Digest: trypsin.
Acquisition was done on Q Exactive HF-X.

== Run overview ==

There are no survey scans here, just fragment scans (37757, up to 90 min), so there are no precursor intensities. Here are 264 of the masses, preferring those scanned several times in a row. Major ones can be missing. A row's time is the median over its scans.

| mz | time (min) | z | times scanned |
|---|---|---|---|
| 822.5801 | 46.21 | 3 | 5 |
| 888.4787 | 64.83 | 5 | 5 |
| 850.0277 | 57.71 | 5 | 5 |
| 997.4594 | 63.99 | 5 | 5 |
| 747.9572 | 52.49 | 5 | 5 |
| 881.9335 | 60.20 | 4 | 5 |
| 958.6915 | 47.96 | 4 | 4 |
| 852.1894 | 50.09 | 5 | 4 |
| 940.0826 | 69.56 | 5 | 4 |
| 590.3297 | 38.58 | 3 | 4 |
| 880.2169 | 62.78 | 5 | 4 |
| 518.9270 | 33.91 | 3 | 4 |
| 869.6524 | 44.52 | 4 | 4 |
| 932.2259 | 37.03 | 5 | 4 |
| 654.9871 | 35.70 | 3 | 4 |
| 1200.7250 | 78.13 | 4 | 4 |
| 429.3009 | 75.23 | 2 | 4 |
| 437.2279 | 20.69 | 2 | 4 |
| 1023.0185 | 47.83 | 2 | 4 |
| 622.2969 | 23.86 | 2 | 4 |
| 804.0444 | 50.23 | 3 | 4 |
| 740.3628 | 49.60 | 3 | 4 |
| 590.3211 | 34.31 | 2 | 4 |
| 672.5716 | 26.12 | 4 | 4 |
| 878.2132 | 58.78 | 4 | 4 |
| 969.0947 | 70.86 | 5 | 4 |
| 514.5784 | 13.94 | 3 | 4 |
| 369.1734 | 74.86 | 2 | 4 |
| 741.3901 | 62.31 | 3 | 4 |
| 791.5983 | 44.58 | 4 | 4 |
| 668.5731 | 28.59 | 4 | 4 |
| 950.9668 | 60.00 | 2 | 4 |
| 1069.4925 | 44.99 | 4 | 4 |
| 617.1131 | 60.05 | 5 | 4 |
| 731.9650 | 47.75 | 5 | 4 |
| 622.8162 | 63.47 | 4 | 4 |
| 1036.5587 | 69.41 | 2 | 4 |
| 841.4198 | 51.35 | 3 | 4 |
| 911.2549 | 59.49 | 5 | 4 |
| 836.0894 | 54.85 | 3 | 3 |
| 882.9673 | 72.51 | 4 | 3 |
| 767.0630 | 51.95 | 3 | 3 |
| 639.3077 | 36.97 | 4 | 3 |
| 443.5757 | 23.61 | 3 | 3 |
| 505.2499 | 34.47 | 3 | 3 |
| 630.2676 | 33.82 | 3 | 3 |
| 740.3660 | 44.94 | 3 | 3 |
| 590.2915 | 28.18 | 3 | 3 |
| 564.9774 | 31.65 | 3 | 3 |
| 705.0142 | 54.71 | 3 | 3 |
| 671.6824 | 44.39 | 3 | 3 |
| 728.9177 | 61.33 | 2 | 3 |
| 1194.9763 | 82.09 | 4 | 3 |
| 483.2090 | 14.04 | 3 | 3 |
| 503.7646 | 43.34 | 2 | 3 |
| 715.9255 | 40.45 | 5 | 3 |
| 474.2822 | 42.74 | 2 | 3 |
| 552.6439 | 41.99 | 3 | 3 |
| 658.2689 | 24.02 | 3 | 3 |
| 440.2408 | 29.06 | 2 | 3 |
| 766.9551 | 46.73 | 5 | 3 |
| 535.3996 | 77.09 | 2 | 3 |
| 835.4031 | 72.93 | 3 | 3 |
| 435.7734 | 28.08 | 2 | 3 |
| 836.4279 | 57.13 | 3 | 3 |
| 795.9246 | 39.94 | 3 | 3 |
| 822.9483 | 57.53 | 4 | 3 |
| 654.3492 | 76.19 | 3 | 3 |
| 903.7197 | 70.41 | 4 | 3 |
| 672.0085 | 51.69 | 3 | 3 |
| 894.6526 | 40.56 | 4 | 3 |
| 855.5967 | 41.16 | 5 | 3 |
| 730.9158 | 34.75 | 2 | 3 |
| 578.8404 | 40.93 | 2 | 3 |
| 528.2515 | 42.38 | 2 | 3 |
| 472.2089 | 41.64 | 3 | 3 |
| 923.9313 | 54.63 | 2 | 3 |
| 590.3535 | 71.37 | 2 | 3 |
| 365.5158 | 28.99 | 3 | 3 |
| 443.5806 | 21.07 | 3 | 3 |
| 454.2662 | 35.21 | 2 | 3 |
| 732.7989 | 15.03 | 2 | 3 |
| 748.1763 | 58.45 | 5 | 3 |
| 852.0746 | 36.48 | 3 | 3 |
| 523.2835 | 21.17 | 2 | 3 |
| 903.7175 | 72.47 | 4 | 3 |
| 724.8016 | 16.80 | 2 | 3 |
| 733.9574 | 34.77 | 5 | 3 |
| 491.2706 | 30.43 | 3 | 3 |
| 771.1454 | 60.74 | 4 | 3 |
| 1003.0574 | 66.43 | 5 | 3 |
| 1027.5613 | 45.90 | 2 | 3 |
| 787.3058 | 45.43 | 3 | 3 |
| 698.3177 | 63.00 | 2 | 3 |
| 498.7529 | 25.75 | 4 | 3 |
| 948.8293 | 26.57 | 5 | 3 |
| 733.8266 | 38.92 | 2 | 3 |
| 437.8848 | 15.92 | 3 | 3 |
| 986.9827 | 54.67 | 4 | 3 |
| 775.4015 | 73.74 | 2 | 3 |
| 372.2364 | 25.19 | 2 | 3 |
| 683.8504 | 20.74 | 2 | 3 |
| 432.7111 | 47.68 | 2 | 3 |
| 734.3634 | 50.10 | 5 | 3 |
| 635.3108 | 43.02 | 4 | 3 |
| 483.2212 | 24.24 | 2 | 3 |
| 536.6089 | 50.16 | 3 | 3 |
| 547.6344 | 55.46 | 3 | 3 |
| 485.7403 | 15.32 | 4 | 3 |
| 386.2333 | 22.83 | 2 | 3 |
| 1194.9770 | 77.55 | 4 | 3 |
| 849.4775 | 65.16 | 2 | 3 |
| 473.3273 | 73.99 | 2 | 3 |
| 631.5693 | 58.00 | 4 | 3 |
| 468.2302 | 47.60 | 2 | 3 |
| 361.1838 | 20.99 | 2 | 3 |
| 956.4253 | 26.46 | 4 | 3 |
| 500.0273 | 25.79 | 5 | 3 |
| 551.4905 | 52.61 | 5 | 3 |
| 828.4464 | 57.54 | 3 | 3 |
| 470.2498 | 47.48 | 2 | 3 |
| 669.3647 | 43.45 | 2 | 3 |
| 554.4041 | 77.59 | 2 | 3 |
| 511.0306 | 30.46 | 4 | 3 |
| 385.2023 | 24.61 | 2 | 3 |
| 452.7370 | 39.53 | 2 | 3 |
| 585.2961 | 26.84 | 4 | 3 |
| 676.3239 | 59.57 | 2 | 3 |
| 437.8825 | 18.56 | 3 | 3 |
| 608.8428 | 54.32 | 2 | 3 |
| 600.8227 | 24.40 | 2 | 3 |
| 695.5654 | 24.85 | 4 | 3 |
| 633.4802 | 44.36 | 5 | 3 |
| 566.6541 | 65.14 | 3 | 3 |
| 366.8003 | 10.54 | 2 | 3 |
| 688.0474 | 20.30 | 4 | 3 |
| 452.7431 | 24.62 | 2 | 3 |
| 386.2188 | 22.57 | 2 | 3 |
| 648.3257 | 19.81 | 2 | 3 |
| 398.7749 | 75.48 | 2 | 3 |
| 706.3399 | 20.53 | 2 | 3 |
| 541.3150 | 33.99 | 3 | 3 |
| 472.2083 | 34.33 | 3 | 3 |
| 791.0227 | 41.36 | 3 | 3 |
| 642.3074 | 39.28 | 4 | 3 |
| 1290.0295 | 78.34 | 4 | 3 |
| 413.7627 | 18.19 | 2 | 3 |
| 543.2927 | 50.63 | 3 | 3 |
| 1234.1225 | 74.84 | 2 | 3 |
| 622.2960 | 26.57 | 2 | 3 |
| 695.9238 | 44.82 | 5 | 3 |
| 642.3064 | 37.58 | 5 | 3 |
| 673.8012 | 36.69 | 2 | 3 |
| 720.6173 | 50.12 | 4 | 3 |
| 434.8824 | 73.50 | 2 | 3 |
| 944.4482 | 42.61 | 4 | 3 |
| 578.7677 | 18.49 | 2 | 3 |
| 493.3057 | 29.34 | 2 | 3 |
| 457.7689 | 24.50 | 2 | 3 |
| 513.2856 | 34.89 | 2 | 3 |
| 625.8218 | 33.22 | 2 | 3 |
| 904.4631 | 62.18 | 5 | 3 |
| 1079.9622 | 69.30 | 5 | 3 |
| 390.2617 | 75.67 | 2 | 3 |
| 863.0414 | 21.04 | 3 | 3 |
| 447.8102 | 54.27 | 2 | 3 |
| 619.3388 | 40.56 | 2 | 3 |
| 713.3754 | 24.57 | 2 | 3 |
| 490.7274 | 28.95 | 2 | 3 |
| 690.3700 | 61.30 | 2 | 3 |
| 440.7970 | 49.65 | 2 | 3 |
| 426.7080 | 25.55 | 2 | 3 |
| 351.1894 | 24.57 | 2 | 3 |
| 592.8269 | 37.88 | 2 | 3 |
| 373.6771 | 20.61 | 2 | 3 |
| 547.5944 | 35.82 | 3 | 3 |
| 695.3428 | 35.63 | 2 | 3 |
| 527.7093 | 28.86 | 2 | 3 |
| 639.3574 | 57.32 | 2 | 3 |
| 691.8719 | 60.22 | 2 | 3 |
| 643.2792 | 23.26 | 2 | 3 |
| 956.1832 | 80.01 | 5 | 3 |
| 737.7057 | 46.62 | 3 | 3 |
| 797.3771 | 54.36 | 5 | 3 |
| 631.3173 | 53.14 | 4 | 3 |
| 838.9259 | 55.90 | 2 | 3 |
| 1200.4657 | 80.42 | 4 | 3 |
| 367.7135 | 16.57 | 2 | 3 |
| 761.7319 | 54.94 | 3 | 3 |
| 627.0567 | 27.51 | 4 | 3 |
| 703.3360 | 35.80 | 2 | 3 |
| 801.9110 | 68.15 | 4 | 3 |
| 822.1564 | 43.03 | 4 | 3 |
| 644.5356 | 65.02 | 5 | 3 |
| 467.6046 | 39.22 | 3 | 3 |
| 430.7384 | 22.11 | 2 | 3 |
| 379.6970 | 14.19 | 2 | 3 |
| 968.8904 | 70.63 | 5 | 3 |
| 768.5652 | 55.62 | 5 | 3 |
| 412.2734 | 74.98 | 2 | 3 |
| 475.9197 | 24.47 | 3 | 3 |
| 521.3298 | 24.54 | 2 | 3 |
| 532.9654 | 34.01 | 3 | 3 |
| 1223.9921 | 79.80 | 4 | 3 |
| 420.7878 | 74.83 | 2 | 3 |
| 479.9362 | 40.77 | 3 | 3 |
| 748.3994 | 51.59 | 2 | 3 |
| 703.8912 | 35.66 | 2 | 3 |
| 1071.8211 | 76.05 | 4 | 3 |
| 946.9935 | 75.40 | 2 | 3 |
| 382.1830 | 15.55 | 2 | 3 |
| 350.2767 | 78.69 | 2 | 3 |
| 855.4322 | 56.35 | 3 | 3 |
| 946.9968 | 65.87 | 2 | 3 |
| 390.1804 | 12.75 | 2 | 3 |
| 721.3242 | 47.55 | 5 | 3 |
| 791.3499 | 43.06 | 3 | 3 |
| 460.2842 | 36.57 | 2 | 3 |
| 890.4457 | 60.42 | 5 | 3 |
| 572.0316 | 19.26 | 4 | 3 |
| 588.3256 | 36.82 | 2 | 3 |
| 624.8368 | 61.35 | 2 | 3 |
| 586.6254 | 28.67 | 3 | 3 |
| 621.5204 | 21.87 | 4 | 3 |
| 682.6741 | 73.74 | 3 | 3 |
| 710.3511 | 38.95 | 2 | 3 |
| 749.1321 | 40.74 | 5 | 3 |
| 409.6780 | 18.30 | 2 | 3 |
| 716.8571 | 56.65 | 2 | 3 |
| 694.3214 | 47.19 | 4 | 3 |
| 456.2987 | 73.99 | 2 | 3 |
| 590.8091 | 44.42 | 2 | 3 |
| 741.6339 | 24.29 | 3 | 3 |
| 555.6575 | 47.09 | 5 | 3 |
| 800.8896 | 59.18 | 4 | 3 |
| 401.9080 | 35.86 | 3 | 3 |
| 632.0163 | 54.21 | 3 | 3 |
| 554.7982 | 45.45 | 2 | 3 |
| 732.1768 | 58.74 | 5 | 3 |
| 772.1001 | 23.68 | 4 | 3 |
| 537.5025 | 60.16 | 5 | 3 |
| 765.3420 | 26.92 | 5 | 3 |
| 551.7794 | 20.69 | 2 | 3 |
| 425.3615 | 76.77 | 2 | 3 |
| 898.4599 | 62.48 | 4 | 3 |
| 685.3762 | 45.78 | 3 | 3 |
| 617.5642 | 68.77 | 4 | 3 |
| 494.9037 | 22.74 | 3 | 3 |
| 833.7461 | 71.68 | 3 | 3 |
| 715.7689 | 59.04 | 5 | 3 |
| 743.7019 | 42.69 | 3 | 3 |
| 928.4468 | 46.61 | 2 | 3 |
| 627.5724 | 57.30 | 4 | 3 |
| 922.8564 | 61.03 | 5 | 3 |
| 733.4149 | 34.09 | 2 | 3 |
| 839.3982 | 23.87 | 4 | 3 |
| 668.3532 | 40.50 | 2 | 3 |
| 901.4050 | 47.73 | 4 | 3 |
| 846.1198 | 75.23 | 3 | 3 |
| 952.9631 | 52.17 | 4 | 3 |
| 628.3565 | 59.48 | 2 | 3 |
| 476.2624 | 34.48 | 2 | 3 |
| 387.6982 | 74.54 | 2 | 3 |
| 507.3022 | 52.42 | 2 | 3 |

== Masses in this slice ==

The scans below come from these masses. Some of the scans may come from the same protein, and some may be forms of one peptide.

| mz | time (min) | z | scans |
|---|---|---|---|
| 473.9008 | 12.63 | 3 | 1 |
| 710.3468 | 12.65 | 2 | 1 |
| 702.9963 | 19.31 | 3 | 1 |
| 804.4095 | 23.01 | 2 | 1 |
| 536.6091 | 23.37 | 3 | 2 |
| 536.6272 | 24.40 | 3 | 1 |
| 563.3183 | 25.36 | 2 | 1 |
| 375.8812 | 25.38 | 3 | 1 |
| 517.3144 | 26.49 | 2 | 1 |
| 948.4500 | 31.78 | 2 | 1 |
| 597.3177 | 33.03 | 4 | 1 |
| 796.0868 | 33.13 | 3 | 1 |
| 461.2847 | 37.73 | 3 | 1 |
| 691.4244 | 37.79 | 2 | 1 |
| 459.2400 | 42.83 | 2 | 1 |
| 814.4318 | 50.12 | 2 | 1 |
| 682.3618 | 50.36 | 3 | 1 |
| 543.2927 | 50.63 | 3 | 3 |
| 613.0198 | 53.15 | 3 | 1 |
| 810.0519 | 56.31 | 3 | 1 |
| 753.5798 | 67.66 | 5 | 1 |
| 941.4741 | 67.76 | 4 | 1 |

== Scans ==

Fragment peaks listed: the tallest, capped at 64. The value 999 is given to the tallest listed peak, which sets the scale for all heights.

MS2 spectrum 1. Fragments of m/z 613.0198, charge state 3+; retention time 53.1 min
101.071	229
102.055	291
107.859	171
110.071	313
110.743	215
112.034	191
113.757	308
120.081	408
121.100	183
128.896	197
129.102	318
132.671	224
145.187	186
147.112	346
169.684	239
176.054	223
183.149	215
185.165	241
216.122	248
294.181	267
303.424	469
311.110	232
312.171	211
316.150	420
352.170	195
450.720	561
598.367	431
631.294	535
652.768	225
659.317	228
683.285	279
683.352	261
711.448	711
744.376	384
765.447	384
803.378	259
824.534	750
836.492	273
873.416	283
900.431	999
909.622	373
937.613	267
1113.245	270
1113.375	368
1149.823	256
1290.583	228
Fragment assignments: [(147.112, "y1"), (803.378, "y7"), (900.431, "y8"), (450.720, "y8^2"), (598.367, "b6"), (711.448, "b7"), (824.534, "b8"), (937.613, "b9"), (129.102, "y1-18"), (909.622, "a9"), (683.285, "int. PPETEE"), (102.055, "E immonium")]
Best match: RGIISALLLPPETEEAK
Match probability: 90%
Close rivals: none close
Probably mixed in: HHLQDLEQALSTAVFK [z=3] - y2 294.181, b5 631.294, b6 744.376, y7 765.447, y8 836.492, b7 873.416

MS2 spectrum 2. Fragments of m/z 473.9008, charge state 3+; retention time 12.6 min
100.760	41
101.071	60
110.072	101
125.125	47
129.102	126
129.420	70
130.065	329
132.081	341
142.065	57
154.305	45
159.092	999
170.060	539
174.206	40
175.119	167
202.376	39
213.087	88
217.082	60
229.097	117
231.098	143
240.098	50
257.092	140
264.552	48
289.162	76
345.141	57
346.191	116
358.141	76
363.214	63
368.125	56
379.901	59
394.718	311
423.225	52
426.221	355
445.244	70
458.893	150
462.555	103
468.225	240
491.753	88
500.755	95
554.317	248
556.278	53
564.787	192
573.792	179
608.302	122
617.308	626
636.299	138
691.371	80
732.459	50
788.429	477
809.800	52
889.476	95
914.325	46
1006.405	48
Fragment assignments: [(175.119, "y1"), (289.162, "y2"), (426.221, "y3"), (554.317, "y4"), (691.371, "y5"), (346.191, "y5^2"), (788.429, "y6"), (394.718, "y6^2"), (889.476, "y7"), (445.244, "y7^2"), (573.792, "y9^2"), (617.308, "y10^2"), (500.755, "y8-17^2"), (564.787, "y9-18^2"), (608.302, "y10-18^2"), (468.225, "p-17^3"), (217.082, "int. SE"), (345.141, "int. SEQ"), (363.214, "int. PHK"), (101.071, "Q immonium"), (110.072, "H immonium"), (159.092, "W immonium")]
Best match: WSEQTPHKHNR
Match probability: 99%
Close rivals: none close

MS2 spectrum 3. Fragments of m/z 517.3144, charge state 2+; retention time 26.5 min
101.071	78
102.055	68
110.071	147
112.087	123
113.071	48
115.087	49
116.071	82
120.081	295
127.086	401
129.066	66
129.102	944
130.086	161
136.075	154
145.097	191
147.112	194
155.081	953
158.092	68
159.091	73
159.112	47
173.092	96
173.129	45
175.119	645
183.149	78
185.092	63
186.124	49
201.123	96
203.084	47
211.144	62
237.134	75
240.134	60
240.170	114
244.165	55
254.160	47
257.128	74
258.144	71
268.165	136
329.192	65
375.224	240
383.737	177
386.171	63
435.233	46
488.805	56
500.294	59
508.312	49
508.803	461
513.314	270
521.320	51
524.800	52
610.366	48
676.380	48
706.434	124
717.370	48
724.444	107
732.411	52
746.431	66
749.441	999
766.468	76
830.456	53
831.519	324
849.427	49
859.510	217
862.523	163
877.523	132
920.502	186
Fragment assignments: [(175.119, "y1"), (513.314, "y4"), (766.468, "y6"), (383.737, "y6^2"), (488.805, "y8^2"), (155.081, "b2"), (268.165, "b3"), (521.320, "b5"), (746.431, "b7"), (859.510, "b8"), (158.092, "y1-17"), (749.441, "y6-17"), (375.224, "y6-17^2"), (862.523, "y7-17"), (127.086, "a2"), (240.170, "a3"), (831.519, "a8"), (508.312, "p-18^2"), (508.803, "p-17^2"), (183.149, "int. PL-28"), (211.144, "int. PL"), (254.160, "int. PR"), (101.071, "Q immonium"), (112.087, "R-17 immonium")]
Best match: GPLPRPQLR
Match probability: 99%
Close rivals: none close

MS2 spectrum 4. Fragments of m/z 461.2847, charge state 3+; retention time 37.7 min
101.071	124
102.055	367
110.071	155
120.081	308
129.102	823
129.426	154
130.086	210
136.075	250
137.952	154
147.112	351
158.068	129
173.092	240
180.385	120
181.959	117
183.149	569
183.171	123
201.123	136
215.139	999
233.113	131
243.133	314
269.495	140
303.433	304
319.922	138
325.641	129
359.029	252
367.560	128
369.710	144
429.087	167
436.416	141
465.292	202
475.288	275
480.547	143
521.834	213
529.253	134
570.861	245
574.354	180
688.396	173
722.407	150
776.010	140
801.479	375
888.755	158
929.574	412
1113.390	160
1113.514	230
Fragment assignments: [(147.112, "y1"), (475.288, "y5"), (574.354, "y6"), (688.396, "y7"), (801.479, "y8"), (929.574, "y9"), (465.292, "y9^2"), (521.834, "y10^2"), (243.133, "b2"), (129.102, "y1-18"), (130.086, "y1-17"), (201.123, "y4-17^2"), (215.139, "a2"), (102.055, "E immonium")]
Best match: LEPLKLNVGGTIK
Match probability: 99%
Close rivals: none close

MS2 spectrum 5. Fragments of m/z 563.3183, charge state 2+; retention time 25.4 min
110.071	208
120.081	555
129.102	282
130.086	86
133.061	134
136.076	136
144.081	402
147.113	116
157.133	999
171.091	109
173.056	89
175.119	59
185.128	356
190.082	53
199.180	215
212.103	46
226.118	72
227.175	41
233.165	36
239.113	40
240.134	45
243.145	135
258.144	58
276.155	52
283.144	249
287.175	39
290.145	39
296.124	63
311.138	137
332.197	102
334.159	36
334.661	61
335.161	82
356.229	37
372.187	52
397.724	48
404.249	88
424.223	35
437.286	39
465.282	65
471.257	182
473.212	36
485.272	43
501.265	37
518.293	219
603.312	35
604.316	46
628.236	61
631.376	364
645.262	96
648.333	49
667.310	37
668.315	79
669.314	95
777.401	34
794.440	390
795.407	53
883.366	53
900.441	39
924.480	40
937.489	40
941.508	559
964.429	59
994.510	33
Fragment assignments: [(147.113, "y1"), (276.155, "y2"), (404.249, "y3"), (518.293, "y4"), (631.376, "y5"), (794.440, "y6"), (397.724, "y6^2"), (941.508, "y7"), (471.257, "y7^2"), (185.128, "b2"), (332.197, "b3"), (129.102, "y1-18"), (130.086, "y1-17"), (258.144, "y2-18"), (501.265, "y4-17"), (924.480, "y7-17"), (157.133, "a2"), (243.145, "int. NK"), (283.144, "int. FY-28"), (311.138, "int. FY"), (356.229, "int. INK"), (372.187, "int. NKE"), (424.223, "int. IFY"), (485.272, "int. INKE"), (120.081, "F immonium"), (136.076, "Y immonium")]
Best match: AIFYINKEK
Match probability: 99%
Close rivals: none close

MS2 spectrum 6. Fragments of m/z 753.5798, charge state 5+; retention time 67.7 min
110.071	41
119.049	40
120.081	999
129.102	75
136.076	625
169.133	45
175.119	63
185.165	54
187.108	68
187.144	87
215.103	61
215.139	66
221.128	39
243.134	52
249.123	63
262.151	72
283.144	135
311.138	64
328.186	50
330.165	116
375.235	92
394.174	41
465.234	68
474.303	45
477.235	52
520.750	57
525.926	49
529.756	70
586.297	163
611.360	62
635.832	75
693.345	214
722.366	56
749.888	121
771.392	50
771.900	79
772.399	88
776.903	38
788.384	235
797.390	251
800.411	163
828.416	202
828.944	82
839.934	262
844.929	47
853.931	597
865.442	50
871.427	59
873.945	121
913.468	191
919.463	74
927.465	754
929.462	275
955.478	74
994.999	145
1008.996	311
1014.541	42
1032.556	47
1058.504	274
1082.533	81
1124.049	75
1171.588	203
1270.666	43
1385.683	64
Fragment assignments: [(175.119, "y1"), (262.151, "y2"), (375.235, "y3"), (474.303, "y4"), (611.360, "y5"), (771.392, "y6"), (828.416, "y7"), (929.462, "y8"), (465.234, "y8^2"), (1058.504, "y9"), (529.756, "y9^2"), (1171.588, "y10"), (586.297, "y10^2"), (1270.666, "y11"), (635.832, "y11^2"), (1385.683, "y12"), (693.345, "y12^2"), (749.888, "y13^2"), (800.411, "y14^2"), (873.945, "y15^2"), (955.478, "y16^2"), (187.108, "b2"), (797.390, "b15^2"), (853.931, "b16^2"), (927.465, "b17^2"), (1008.996, "b18^2"), (1082.533, "b19^2"), (520.750, "y9-18^2"), (788.384, "b15-18^2"), (844.929, "b16-18^2"), (1124.049, "b20-18^2"), (187.144, "int. TL-28"), (215.103, "int. DV"), (215.139, "int. TL"), (221.128, "int. FT-28"), (243.134, "int. LE"), (249.123, "int. FT"), (283.144, "int. FY-28"), (311.138, "int. FY"), (328.186, "int. LDV"), (330.165, "int. TLD"), (477.235, "int. FTLD"), (110.071, "H immonium"), (120.081, "F immonium"), (136.076, "Y immonium"), (772.399, "y6 iso1")]
Best match: VSDAREHRQEAGLGSLFYFTLDVLETGC(+57.02)HVLSR at M+1
Match probability: 99%
Close rivals: none close

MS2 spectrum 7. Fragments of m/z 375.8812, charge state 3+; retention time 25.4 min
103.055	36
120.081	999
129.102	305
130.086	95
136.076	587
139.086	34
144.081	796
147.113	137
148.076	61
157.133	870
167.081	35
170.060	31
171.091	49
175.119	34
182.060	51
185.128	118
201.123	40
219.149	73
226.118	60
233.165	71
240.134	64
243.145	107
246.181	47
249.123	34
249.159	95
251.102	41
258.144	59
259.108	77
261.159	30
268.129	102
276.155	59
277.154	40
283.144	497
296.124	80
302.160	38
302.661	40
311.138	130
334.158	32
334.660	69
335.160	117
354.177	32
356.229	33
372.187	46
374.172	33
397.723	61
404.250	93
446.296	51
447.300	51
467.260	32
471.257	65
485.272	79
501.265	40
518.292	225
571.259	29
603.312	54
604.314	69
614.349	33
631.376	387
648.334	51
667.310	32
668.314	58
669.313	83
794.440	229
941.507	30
Same neutral mass as scan 5, at another charge and at about the same time. Recurring here: that scan's y2, y3, y4, y5, y6, y6^2, y7 and y7^2.
Fragment assignments: [(147.113, "y1"), (276.155, "y2"), (404.250, "y3"), (518.292, "y4"), (631.376, "y5"), (794.440, "y6"), (397.723, "y6^2"), (941.507, "y7"), (471.257, "y7^2"), (185.128, "b2"), (129.102, "y1-18"), (130.086, "y1-17"), (258.144, "y2-18"), (501.265, "y4-17"), (614.349, "y5-17"), (157.133, "a2"), (233.165, "int. IF-28"), (243.145, "int. NK"), (249.159, "int. YI-28"), (261.159, "int. IF"), (277.154, "int. YI"), (283.144, "int. FY-28"), (311.138, "int. FY"), (354.177, "int. NKE-18"), (356.229, "int. INK"), (372.187, "int. NKE"), (485.272, "int. INKE"), (120.081, "F immonium"), (136.076, "Y immonium")]
Best match: AIFYINKEK
Match probability: 99%
Close rivals: none close

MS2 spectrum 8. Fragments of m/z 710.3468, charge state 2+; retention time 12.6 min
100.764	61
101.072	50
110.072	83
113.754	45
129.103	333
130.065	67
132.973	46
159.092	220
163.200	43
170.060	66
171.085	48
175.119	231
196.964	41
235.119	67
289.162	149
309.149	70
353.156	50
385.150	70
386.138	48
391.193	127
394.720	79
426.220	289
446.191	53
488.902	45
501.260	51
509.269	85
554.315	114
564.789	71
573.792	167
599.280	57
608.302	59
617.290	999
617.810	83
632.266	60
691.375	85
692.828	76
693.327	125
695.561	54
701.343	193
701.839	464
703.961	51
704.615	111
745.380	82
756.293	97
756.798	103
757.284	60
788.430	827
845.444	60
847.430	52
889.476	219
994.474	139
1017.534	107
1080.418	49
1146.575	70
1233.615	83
The same neutral mass as scan 2, at another charge and at about the same time. Recurring here: scan 2's y2, y3, y4, y5, y6, y6^2, y7 and y9^2.
Fragment assignments: [(175.119, "y1"), (289.162, "y2"), (426.220, "y3"), (554.315, "y4"), (691.375, "y5"), (788.430, "y6"), (394.720, "y6^2"), (889.476, "y7"), (1017.534, "y8"), (509.269, "y8^2"), (1146.575, "y9"), (573.792, "y9^2"), (1233.615, "y10"), (632.266, "b5"), (994.474, "b8"), (564.789, "y9-18^2"), (608.302, "y10-18^2"), (385.150, "b3-18"), (701.343, "p-18^2"), (701.839, "p-17^2"), (235.119, "int. PH"), (446.191, "int. SEQT"), (101.072, "Q immonium"), (110.072, "H immonium"), (159.092, "W immonium")]
Best match: WSEQTPHKHNR
Match probability: 99%
Close rivals: none close

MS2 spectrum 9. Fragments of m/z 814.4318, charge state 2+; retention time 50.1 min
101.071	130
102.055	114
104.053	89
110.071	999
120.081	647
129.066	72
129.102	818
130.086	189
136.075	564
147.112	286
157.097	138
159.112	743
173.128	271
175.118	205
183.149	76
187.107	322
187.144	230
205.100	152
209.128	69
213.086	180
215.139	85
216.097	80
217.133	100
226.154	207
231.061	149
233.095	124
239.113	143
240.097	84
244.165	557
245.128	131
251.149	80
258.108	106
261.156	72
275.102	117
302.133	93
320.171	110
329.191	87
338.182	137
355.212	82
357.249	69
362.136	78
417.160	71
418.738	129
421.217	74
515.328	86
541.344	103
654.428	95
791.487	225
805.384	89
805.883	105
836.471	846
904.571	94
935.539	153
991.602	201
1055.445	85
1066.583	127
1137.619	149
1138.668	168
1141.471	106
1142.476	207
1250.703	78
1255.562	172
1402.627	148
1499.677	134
Fragment assignments: [(175.118, "y1"), (329.191, "y3"), (541.344, "y5"), (654.428, "y6"), (791.487, "y7"), (904.571, "y8"), (991.602, "y9"), (1138.668, "y10"), (233.095, "b2"), (362.136, "b3"), (205.100, "a2"), (320.171, "int. SIH-18"), (338.182, "int. SIH"), (101.071, "Q immonium"), (102.055, "E immonium"), (104.053, "M immonium"), (110.071, "H immonium"), (120.081, "F immonium")]
Best match: TMEQFSIHIIVGPR
Match probability: 99%
Close rivals: none close

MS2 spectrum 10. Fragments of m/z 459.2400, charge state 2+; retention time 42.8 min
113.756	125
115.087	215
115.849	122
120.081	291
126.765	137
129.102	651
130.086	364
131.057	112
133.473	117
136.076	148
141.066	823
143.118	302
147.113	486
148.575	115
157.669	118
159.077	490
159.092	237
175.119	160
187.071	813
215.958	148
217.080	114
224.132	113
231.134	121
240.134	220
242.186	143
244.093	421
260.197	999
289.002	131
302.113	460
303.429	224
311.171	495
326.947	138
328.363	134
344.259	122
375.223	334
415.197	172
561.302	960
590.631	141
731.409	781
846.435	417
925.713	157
Fragment assignments: [(147.113, "y1"), (260.197, "y2"), (375.223, "y3"), (561.302, "y4"), (731.409, "y6"), (846.435, "y7"), (187.071, "b2"), (244.093, "b3"), (129.102, "y1-18"), (130.086, "y1-17"), (242.186, "y2-18"), (159.077, "a2"), (302.113, "int. WD"), (415.197, "int. LWD"), (159.092, "W immonium")]
Best match: ADGLWDLK
Match probability: 99%
Close rivals: none close

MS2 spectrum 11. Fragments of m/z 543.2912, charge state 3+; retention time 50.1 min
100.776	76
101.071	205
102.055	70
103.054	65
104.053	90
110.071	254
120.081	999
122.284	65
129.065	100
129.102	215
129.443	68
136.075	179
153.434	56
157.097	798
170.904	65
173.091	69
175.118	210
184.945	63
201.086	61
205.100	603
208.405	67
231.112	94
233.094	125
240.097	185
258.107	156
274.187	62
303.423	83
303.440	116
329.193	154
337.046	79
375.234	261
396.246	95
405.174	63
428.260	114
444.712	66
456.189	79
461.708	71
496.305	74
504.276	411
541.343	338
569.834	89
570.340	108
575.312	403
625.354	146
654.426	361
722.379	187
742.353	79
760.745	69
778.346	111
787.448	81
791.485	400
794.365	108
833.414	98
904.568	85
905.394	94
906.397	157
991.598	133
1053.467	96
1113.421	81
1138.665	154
The same neutral mass as scan 9, at another charge and at about the same time. Shared peaks include that scan's y1, y3, y5, y6, y7, y8, y9 and y10.
Fragment assignments: [(175.118, "y1"), (329.193, "y3"), (428.260, "y4"), (541.343, "y5"), (654.426, "y6"), (791.485, "y7"), (396.246, "y7^2"), (904.568, "y8"), (991.598, "y9"), (496.305, "y9^2"), (1138.665, "y10"), (569.834, "y10^2"), (233.094, "b2"), (625.354, "y11-17^2"), (205.100, "a2"), (129.102, "int. VG-28"), (157.097, "int. VG"), (240.097, "int. EQ-18"), (258.107, "int. EQ"), (405.174, "int. EQF"), (101.071, "Q immonium"), (102.055, "E immonium"), (104.053, "M immonium"), (110.071, "H immonium"), (120.081, "F immonium"), (570.340, "y10^2 iso1")]
Best match: TMEQFSIHIIVGPR
Match probability: 99%
Close rivals: none close

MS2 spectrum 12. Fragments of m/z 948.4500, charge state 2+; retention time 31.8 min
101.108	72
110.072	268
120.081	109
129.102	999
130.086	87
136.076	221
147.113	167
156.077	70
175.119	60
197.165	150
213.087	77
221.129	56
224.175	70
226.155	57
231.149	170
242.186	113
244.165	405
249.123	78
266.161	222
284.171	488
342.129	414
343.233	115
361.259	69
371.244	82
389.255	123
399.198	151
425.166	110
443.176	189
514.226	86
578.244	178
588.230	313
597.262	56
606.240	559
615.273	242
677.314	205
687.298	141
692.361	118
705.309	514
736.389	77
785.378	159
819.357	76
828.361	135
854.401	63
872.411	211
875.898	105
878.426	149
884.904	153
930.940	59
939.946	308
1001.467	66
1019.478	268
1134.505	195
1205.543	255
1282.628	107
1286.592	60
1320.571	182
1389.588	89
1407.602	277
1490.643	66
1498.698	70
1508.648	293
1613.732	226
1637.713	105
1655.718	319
Fragment assignments: [(147.113, "y1"), (284.171, "y2"), (399.198, "y3"), (242.186, "b2"), (389.255, "b3"), (692.361, "b6"), (878.426, "b8"), (1282.628, "b12"), (129.102, "y1-18"), (130.086, "y1-17"), (266.161, "y2-18"), (597.262, "y5-17"), (854.401, "y8-17"), (1001.467, "y9-17"), (1389.588, "y13-17"), (1490.643, "y14-17"), (1637.713, "y15-17"), (819.357, "y15-17^2"), (875.898, "y16-17^2"), (224.175, "b2-18"), (371.244, "b3-18"), (101.108, "a1"), (361.259, "a3"), (939.946, "p-17^2"), (110.072, "H immonium"), (120.081, "F immonium")]
Best match: KIFTSDADFSGITNDHK
Match probability: 90%
Close rivals: none close

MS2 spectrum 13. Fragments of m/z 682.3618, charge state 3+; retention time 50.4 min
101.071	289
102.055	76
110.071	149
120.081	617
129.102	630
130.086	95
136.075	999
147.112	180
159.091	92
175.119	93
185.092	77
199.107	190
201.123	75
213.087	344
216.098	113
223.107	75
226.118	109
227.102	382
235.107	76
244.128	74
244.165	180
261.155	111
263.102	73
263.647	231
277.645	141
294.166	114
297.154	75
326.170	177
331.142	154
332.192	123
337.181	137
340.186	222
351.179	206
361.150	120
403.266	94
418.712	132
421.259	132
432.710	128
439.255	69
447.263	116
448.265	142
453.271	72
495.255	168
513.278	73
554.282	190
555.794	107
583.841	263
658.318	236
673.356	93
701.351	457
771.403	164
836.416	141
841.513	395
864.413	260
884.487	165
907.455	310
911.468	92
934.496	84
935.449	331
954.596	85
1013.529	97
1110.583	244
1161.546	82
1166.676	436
Fragment assignments: [(147.112, "y1"), (403.266, "y3"), (841.513, "y7"), (421.259, "y7^2"), (954.596, "y8"), (1166.676, "y10"), (583.841, "y10^2"), (129.102, "y1-18"), (130.086, "y1-17"), (361.150, "b3-18"), (223.107, "a2"), (216.098, "int. AGS"), (226.118, "int. GSV-18"), (244.128, "int. GSV"), (326.170, "int. PDL"), (340.186, "int. LPE"), (439.255, "int. LPEV"), (101.071, "Q immonium"), (102.055, "E immonium"), (136.075, "Y immonium"), (159.091, "W immonium")]
Best match: YSQWAGSVPDLPEVIKQK
Match probability: 90%
Close rivals: none close
Probably mixed in: RHPYFYAPELLYYANK [z=3] - y2 261.155, b2 294.166, y3 332.192, y4 495.255, b4 554.282, y5 658.318, b5 701.351, y6 771.403, b6 864.413, y7 884.487, b7 935.449, y8 1013.529, y9 1110.583, b9 1161.546

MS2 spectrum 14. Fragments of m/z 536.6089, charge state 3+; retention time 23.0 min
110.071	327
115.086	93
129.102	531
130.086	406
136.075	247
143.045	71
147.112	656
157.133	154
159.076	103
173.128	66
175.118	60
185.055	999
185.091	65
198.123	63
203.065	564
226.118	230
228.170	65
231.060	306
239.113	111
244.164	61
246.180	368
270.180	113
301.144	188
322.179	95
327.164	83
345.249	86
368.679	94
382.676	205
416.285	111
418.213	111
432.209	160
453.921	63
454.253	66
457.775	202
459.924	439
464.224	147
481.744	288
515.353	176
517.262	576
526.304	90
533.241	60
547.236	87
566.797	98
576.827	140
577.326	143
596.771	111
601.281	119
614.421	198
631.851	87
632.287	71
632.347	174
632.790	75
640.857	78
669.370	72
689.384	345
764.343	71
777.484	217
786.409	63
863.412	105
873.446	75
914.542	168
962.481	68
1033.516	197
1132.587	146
Fragment assignments: [(147.112, "y1"), (246.180, "y2"), (345.249, "y3"), (173.128, "y3^2"), (416.285, "y4"), (515.353, "y5"), (614.421, "y6"), (777.484, "y7"), (914.542, "y8"), (457.775, "y8^2"), (526.304, "y9^2"), (576.827, "y10^2"), (640.857, "y11^2"), (689.384, "y12^2"), (459.924, "y12^3"), (231.060, "b2"), (547.236, "b9^2"), (596.771, "b10^2"), (632.287, "b11^2"), (129.102, "y1-18"), (130.086, "y1-17"), (228.170, "y2-18"), (631.851, "y11-18^2"), (632.347, "y11-17^2"), (203.065, "a2"), (198.123, "int. PQ-28"), (226.118, "int. PQ"), (239.113, "int. TH"), (270.180, "int. VVA"), (327.164, "int. PQT"), (464.224, "int. PQTH"), (601.281, "int. PQTHH"), (764.343, "int. PQTHHY"), (110.071, "H immonium"), (136.075, "Y immonium"), (577.326, "y10^2 iso1"), (632.790, "b11^2 iso1")]
Best match: DDPQTHHYVVAVVK
Match probability: 99%
Close rivals: none close

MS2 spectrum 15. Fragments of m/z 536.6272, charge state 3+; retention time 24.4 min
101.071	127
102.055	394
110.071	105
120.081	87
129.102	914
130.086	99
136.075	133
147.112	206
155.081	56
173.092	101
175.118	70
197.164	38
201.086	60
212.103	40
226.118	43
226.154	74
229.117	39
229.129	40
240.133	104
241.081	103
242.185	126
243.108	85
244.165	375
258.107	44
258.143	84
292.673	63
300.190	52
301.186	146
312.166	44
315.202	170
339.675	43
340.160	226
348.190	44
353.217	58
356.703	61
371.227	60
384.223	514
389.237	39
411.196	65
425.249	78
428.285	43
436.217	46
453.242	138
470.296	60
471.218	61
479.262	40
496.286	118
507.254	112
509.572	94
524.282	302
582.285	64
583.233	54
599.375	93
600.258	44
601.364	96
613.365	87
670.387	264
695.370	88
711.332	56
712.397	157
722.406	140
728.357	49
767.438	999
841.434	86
Fragment assignments: [(147.112, "y1"), (244.165, "y2"), (315.202, "y3"), (428.285, "y4"), (613.365, "y6"), (670.387, "y7"), (767.438, "y8"), (384.223, "y8^2"), (242.185, "b2"), (470.296, "b4"), (292.673, "b5^2"), (712.397, "b6"), (356.703, "b6^2"), (841.434, "b7"), (129.102, "y1-18"), (130.086, "y1-17"), (226.154, "y2-18"), (695.370, "b6-17"), (348.190, "b6-17^2"), (582.285, "b11-17^2"), (155.081, "int. PG"), (212.103, "int. PGG"), (229.117, "int. LD"), (243.108, "int. NQ"), (258.107, "int. QE"), (340.160, "int. PGGQ"), (453.242, "int. PGGQI"), (471.218, "int. LDNQ"), (524.282, "int. PGGQIA"), (101.071, "Q immonium"), (102.055, "E immonium")]
Best match: LKLDNQEPGGQIAPK
Match probability: 99%
Close rivals: none close

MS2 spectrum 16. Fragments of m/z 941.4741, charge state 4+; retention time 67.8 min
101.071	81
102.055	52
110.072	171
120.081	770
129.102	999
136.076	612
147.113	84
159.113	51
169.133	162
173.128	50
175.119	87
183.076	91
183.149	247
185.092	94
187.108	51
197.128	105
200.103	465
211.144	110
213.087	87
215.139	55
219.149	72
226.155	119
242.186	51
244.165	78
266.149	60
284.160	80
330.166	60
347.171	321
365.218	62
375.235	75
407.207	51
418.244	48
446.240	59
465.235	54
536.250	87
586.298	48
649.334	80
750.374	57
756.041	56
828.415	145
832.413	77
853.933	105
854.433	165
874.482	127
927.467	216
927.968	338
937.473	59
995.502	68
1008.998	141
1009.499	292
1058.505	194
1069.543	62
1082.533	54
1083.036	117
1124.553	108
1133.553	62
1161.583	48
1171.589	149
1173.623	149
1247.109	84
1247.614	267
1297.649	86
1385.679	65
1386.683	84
Fragment assignments: [(175.119, "y1"), (375.235, "y3"), (828.415, "y7"), (465.235, "y8^2"), (1058.505, "y9"), (1171.589, "y10"), (586.298, "y10^2"), (1385.679, "y12"), (187.108, "b2"), (853.933, "b16^2"), (927.467, "b17^2"), (1008.998, "b18^2"), (1082.533, "b19^2"), (1247.109, "b22^2"), (1124.553, "b20-17^2"), (159.113, "a2"), (330.166, "int. TLD"), (101.071, "Q immonium"), (102.055, "E immonium"), (110.072, "H immonium"), (120.081, "F immonium"), (136.076, "Y immonium"), (854.433, "b16^2 iso1"), (927.968, "b17^2 iso1"), (1009.499, "b18^2 iso1"), (1083.036, "b19^2 iso1"), (1386.683, "y12 iso1")]
Best match: VSDAREHRQEAGLGSLFYFTLDVLETGC(+57.02)HVLSR
Match probability: 90%
Close rivals: none close

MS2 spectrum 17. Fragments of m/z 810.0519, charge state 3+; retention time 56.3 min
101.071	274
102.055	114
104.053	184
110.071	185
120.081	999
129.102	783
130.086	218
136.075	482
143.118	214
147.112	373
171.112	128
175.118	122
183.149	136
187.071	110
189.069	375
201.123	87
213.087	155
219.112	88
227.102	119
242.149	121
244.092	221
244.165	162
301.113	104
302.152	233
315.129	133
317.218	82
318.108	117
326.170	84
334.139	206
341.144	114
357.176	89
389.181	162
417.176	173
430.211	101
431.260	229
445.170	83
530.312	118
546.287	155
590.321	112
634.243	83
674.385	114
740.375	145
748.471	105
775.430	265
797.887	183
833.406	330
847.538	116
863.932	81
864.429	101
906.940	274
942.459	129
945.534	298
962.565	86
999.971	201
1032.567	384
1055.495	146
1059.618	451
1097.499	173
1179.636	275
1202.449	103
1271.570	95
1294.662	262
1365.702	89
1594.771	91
Fragment assignments: [(147.112, "y1"), (317.218, "y3"), (431.260, "y4"), (546.287, "y5"), (674.385, "y6"), (775.430, "y7"), (945.534, "y9"), (1032.567, "y10"), (1179.636, "y11"), (590.321, "y11^2"), (1294.662, "y12"), (1365.702, "y13"), (740.375, "y14^2"), (1594.771, "y15"), (797.887, "y15^2"), (833.406, "y16^2"), (906.940, "y17^2"), (942.459, "y18^2"), (999.971, "y19^2"), (189.069, "b2"), (302.152, "b3"), (430.211, "b4"), (129.102, "y1-18"), (130.086, "y1-17"), (1055.495, "y20-17^2"), (143.118, "int. GI-28"), (171.112, "int. GI"), (187.071, "int. DA"), (219.112, "int. AF"), (242.149, "int. IQ"), (244.092, "int. QD"), (301.113, "int. ADN"), (315.129, "int. QDA"), (334.139, "int. DAF"), (357.176, "int. IQD"), (101.071, "Q immonium"), (104.053, "M immonium"), (120.081, "F immonium")]
Best match: MGIQDAFADNADFSGLTKDNGLK
Match probability: 99%
Close rivals: none close

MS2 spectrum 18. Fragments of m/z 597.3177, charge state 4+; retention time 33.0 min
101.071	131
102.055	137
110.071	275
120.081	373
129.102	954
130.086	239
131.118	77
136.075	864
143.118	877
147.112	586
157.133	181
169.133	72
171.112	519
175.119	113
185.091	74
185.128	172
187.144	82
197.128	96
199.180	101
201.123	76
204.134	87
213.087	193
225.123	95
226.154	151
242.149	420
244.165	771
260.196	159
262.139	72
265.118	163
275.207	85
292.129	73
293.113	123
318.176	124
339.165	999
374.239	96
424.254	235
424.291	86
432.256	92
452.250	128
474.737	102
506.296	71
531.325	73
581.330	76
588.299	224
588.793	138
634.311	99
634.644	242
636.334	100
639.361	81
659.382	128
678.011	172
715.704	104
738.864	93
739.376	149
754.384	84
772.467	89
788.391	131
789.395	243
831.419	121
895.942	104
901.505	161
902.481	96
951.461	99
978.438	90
Fragment assignments: [(147.112, "y1"), (204.134, "y2"), (318.176, "y3"), (639.361, "y6"), (754.384, "y7"), (738.864, "y14^2"), (831.419, "y16^2"), (895.942, "y17^2"), (678.011, "y19^3"), (715.704, "y20^3"), (739.376, "y21^3"), (171.112, "b2"), (242.149, "b3"), (129.102, "y1-18"), (130.086, "y1-17"), (951.461, "y18-17^2"), (143.118, "a2"), (101.071, "Q immonium"), (102.055, "E immonium"), (110.071, "H immonium")]
Best match: GLALLQEGKAEITGNHDAHLNGK
Match probability: 99%
Close rivals: none close

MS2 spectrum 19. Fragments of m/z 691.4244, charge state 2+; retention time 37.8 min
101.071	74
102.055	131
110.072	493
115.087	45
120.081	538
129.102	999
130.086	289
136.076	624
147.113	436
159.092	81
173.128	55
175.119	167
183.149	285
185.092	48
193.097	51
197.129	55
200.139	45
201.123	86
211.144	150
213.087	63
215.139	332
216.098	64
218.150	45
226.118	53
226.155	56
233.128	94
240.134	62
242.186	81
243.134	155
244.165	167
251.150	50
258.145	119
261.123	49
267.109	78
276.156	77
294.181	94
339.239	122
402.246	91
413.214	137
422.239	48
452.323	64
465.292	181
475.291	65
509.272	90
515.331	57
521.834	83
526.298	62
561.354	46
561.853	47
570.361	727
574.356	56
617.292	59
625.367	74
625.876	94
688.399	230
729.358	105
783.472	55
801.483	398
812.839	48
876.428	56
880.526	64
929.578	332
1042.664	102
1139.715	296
Same neutral mass as scan 4, in a different charge state and at about the same time. The peaks in common include that scan's y1, y5, y6, y7, y8, y9, y9^2 and y10^2.
Fragment assignments: [(147.113, "y1"), (475.291, "y5"), (574.356, "y6"), (688.399, "y7"), (801.483, "y8"), (929.578, "y9"), (465.292, "y9^2"), (1042.664, "y10"), (521.834, "y10^2"), (1139.715, "y11"), (570.361, "y11^2"), (243.134, "b2"), (129.102, "y1-18"), (130.086, "y1-17"), (242.186, "y2-18"), (783.472, "y8-18"), (561.354, "y11-18^2"), (561.853, "y11-17^2"), (625.876, "y12-18^2"), (215.139, "a2"), (216.098, "int. GGT"), (339.239, "int. PLK"), (452.323, "int. PLKL"), (102.055, "E immonium")]
Best match: LEPLKLNVGGTIK
Match probability: 99%
Close rivals: none close

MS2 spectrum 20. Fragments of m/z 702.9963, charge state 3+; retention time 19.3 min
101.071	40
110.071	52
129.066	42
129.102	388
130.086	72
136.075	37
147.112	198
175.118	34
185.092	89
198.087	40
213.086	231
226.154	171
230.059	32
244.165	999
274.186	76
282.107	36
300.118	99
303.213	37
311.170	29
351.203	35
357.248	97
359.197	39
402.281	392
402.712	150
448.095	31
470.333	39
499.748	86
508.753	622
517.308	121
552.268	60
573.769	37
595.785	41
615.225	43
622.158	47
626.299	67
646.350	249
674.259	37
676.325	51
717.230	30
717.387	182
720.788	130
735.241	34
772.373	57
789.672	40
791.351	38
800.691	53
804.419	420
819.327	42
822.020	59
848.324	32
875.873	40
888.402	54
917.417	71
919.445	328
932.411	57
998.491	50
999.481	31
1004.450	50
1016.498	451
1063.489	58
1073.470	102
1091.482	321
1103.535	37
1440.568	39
Fragment assignments: [(175.118, "y1"), (919.445, "y7"), (1016.498, "y8"), (508.753, "y8^2"), (1103.535, "y9"), (552.268, "y9^2"), (595.785, "y10^2"), (917.417, "b9"), (1004.450, "b10"), (1091.482, "b11"), (998.491, "y8-18"), (999.481, "y8-17"), (499.748, "y8-18^2"), (1073.470, "b11-18"), (101.071, "Q immonium")]
Best match: GESELDAKSSSPQEATEWR
Match probability: 60%
Close rivals: something else (40%)

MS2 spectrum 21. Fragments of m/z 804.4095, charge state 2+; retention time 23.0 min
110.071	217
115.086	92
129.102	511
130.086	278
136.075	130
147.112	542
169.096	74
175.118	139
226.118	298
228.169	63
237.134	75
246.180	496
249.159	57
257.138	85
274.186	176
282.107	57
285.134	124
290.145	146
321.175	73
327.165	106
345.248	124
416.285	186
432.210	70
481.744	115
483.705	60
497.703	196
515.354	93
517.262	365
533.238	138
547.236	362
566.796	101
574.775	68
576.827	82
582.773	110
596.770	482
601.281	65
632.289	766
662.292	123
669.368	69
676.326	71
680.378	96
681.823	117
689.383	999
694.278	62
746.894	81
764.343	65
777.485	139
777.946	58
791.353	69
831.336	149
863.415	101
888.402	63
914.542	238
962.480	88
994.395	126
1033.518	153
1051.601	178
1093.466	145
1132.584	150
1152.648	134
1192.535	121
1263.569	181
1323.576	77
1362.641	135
Same neutral mass as scan 14, at another charge and at about the same time. The peaks in common include scan 14's y2, y3, y4, y5, y7, y8, y10^2 and y12^2.
Fragment assignments: [(147.112, "y1"), (246.180, "y2"), (345.248, "y3"), (416.285, "y4"), (515.354, "y5"), (777.485, "y7"), (914.542, "y8"), (1051.601, "y9"), (1152.648, "y10"), (576.827, "y10^2"), (689.383, "y12^2"), (746.894, "y13^2"), (694.278, "b6"), (831.336, "b7"), (994.395, "b8"), (497.703, "b8^2"), (1093.466, "b9"), (547.236, "b9^2"), (1192.535, "b10"), (596.770, "b10^2"), (1263.569, "b11"), (632.289, "b11^2"), (1362.641, "b12"), (681.823, "b12^2"), (129.102, "y1-18"), (130.086, "y1-17"), (228.169, "y2-18"), (680.378, "y12-18^2"), (226.118, "int. PQ"), (327.165, "int. PQT"), (601.281, "int. PQTHH"), (764.343, "int. PQTHHY"), (110.071, "H immonium"), (136.075, "Y immonium")]
Best match: DDPQTHHYVVAVVK
Match probability: 99%
Close rivals: none close

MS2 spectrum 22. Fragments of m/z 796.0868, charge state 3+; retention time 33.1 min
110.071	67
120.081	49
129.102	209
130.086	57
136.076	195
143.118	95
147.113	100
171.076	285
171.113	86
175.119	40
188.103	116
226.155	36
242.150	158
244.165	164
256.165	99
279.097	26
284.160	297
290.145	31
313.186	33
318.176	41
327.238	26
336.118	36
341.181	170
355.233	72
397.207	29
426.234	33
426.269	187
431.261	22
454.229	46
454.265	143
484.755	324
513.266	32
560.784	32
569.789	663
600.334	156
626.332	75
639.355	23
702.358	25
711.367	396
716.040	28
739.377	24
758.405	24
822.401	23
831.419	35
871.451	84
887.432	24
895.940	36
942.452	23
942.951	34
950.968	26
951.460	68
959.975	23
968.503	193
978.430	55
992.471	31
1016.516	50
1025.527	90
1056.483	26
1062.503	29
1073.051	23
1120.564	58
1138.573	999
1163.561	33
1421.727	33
Same neutral mass as scan 18, in a different charge state and at about the same time. The peaks in common include that scan's b2, b3, y1, y3, y6, y16^2 and y17^2.
Fragment assignments: [(147.113, "y1"), (318.176, "y3"), (431.261, "y4"), (639.355, "y6"), (1062.503, "y10"), (1163.561, "y11"), (831.419, "y16^2"), (895.940, "y17^2"), (959.975, "y18^2"), (1016.516, "y19^2"), (1073.051, "y20^2"), (171.113, "b2"), (242.150, "b3"), (355.233, "b4"), (1120.564, "b22^2"), (129.102, "y1-18"), (130.086, "y1-17"), (887.432, "y17-17^2"), (950.968, "y18-18^2"), (951.460, "y18-17^2"), (143.118, "a2"), (327.238, "a4"), (110.071, "H immonium")]
Best match: GLALLQEGKAEITGNHDAHLNGK
Match probability: 99%
Close rivals: none close

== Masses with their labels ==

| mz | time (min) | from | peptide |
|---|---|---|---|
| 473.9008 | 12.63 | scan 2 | WSEQTPHKHNR |
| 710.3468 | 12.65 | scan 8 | WSEQTPHKHNR |
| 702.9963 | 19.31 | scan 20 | GESELDAKSSSPQEATEWR (uncertain) |
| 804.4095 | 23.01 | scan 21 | DDPQTHHYVVAVVK |
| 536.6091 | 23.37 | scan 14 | DDPQTHHYVVAVVK |
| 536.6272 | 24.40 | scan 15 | LKLDNQEPGGQIAPK |
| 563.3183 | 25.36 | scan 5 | AIFYINKEK |
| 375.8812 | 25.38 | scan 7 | AIFYINKEK |
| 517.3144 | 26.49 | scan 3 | GPLPRPQLR |
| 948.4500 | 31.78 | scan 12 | KIFTSDADFSGITNDHK |
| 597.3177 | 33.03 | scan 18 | GLALLQEGKAEITGNHDAHLNGK |
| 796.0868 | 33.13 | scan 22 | GLALLQEGKAEITGNHDAHLNGK |
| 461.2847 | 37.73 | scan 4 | LEPLKLNVGGTIK |
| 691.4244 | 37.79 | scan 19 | LEPLKLNVGGTIK |
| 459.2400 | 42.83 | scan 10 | ADGLWDLK |
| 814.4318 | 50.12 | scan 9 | TMEQFSIHIIVGPR |
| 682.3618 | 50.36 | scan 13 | YSQWAGSVPDLPEVIKQK |
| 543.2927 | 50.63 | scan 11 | TMEQFSIHIIVGPR |
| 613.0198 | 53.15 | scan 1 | RGIISALLLPPETEEAK |
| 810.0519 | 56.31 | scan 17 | MGIQDAFADNADFSGLTKDNGLK |
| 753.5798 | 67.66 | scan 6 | VSDAREHRQEAGLGSLFYFTLDVLETGC(+57.02)HVLSR at M+1 |
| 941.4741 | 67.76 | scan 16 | VSDAREHRQEAGLGSLFYFTLDVLETGC(+57.02)HVLSR |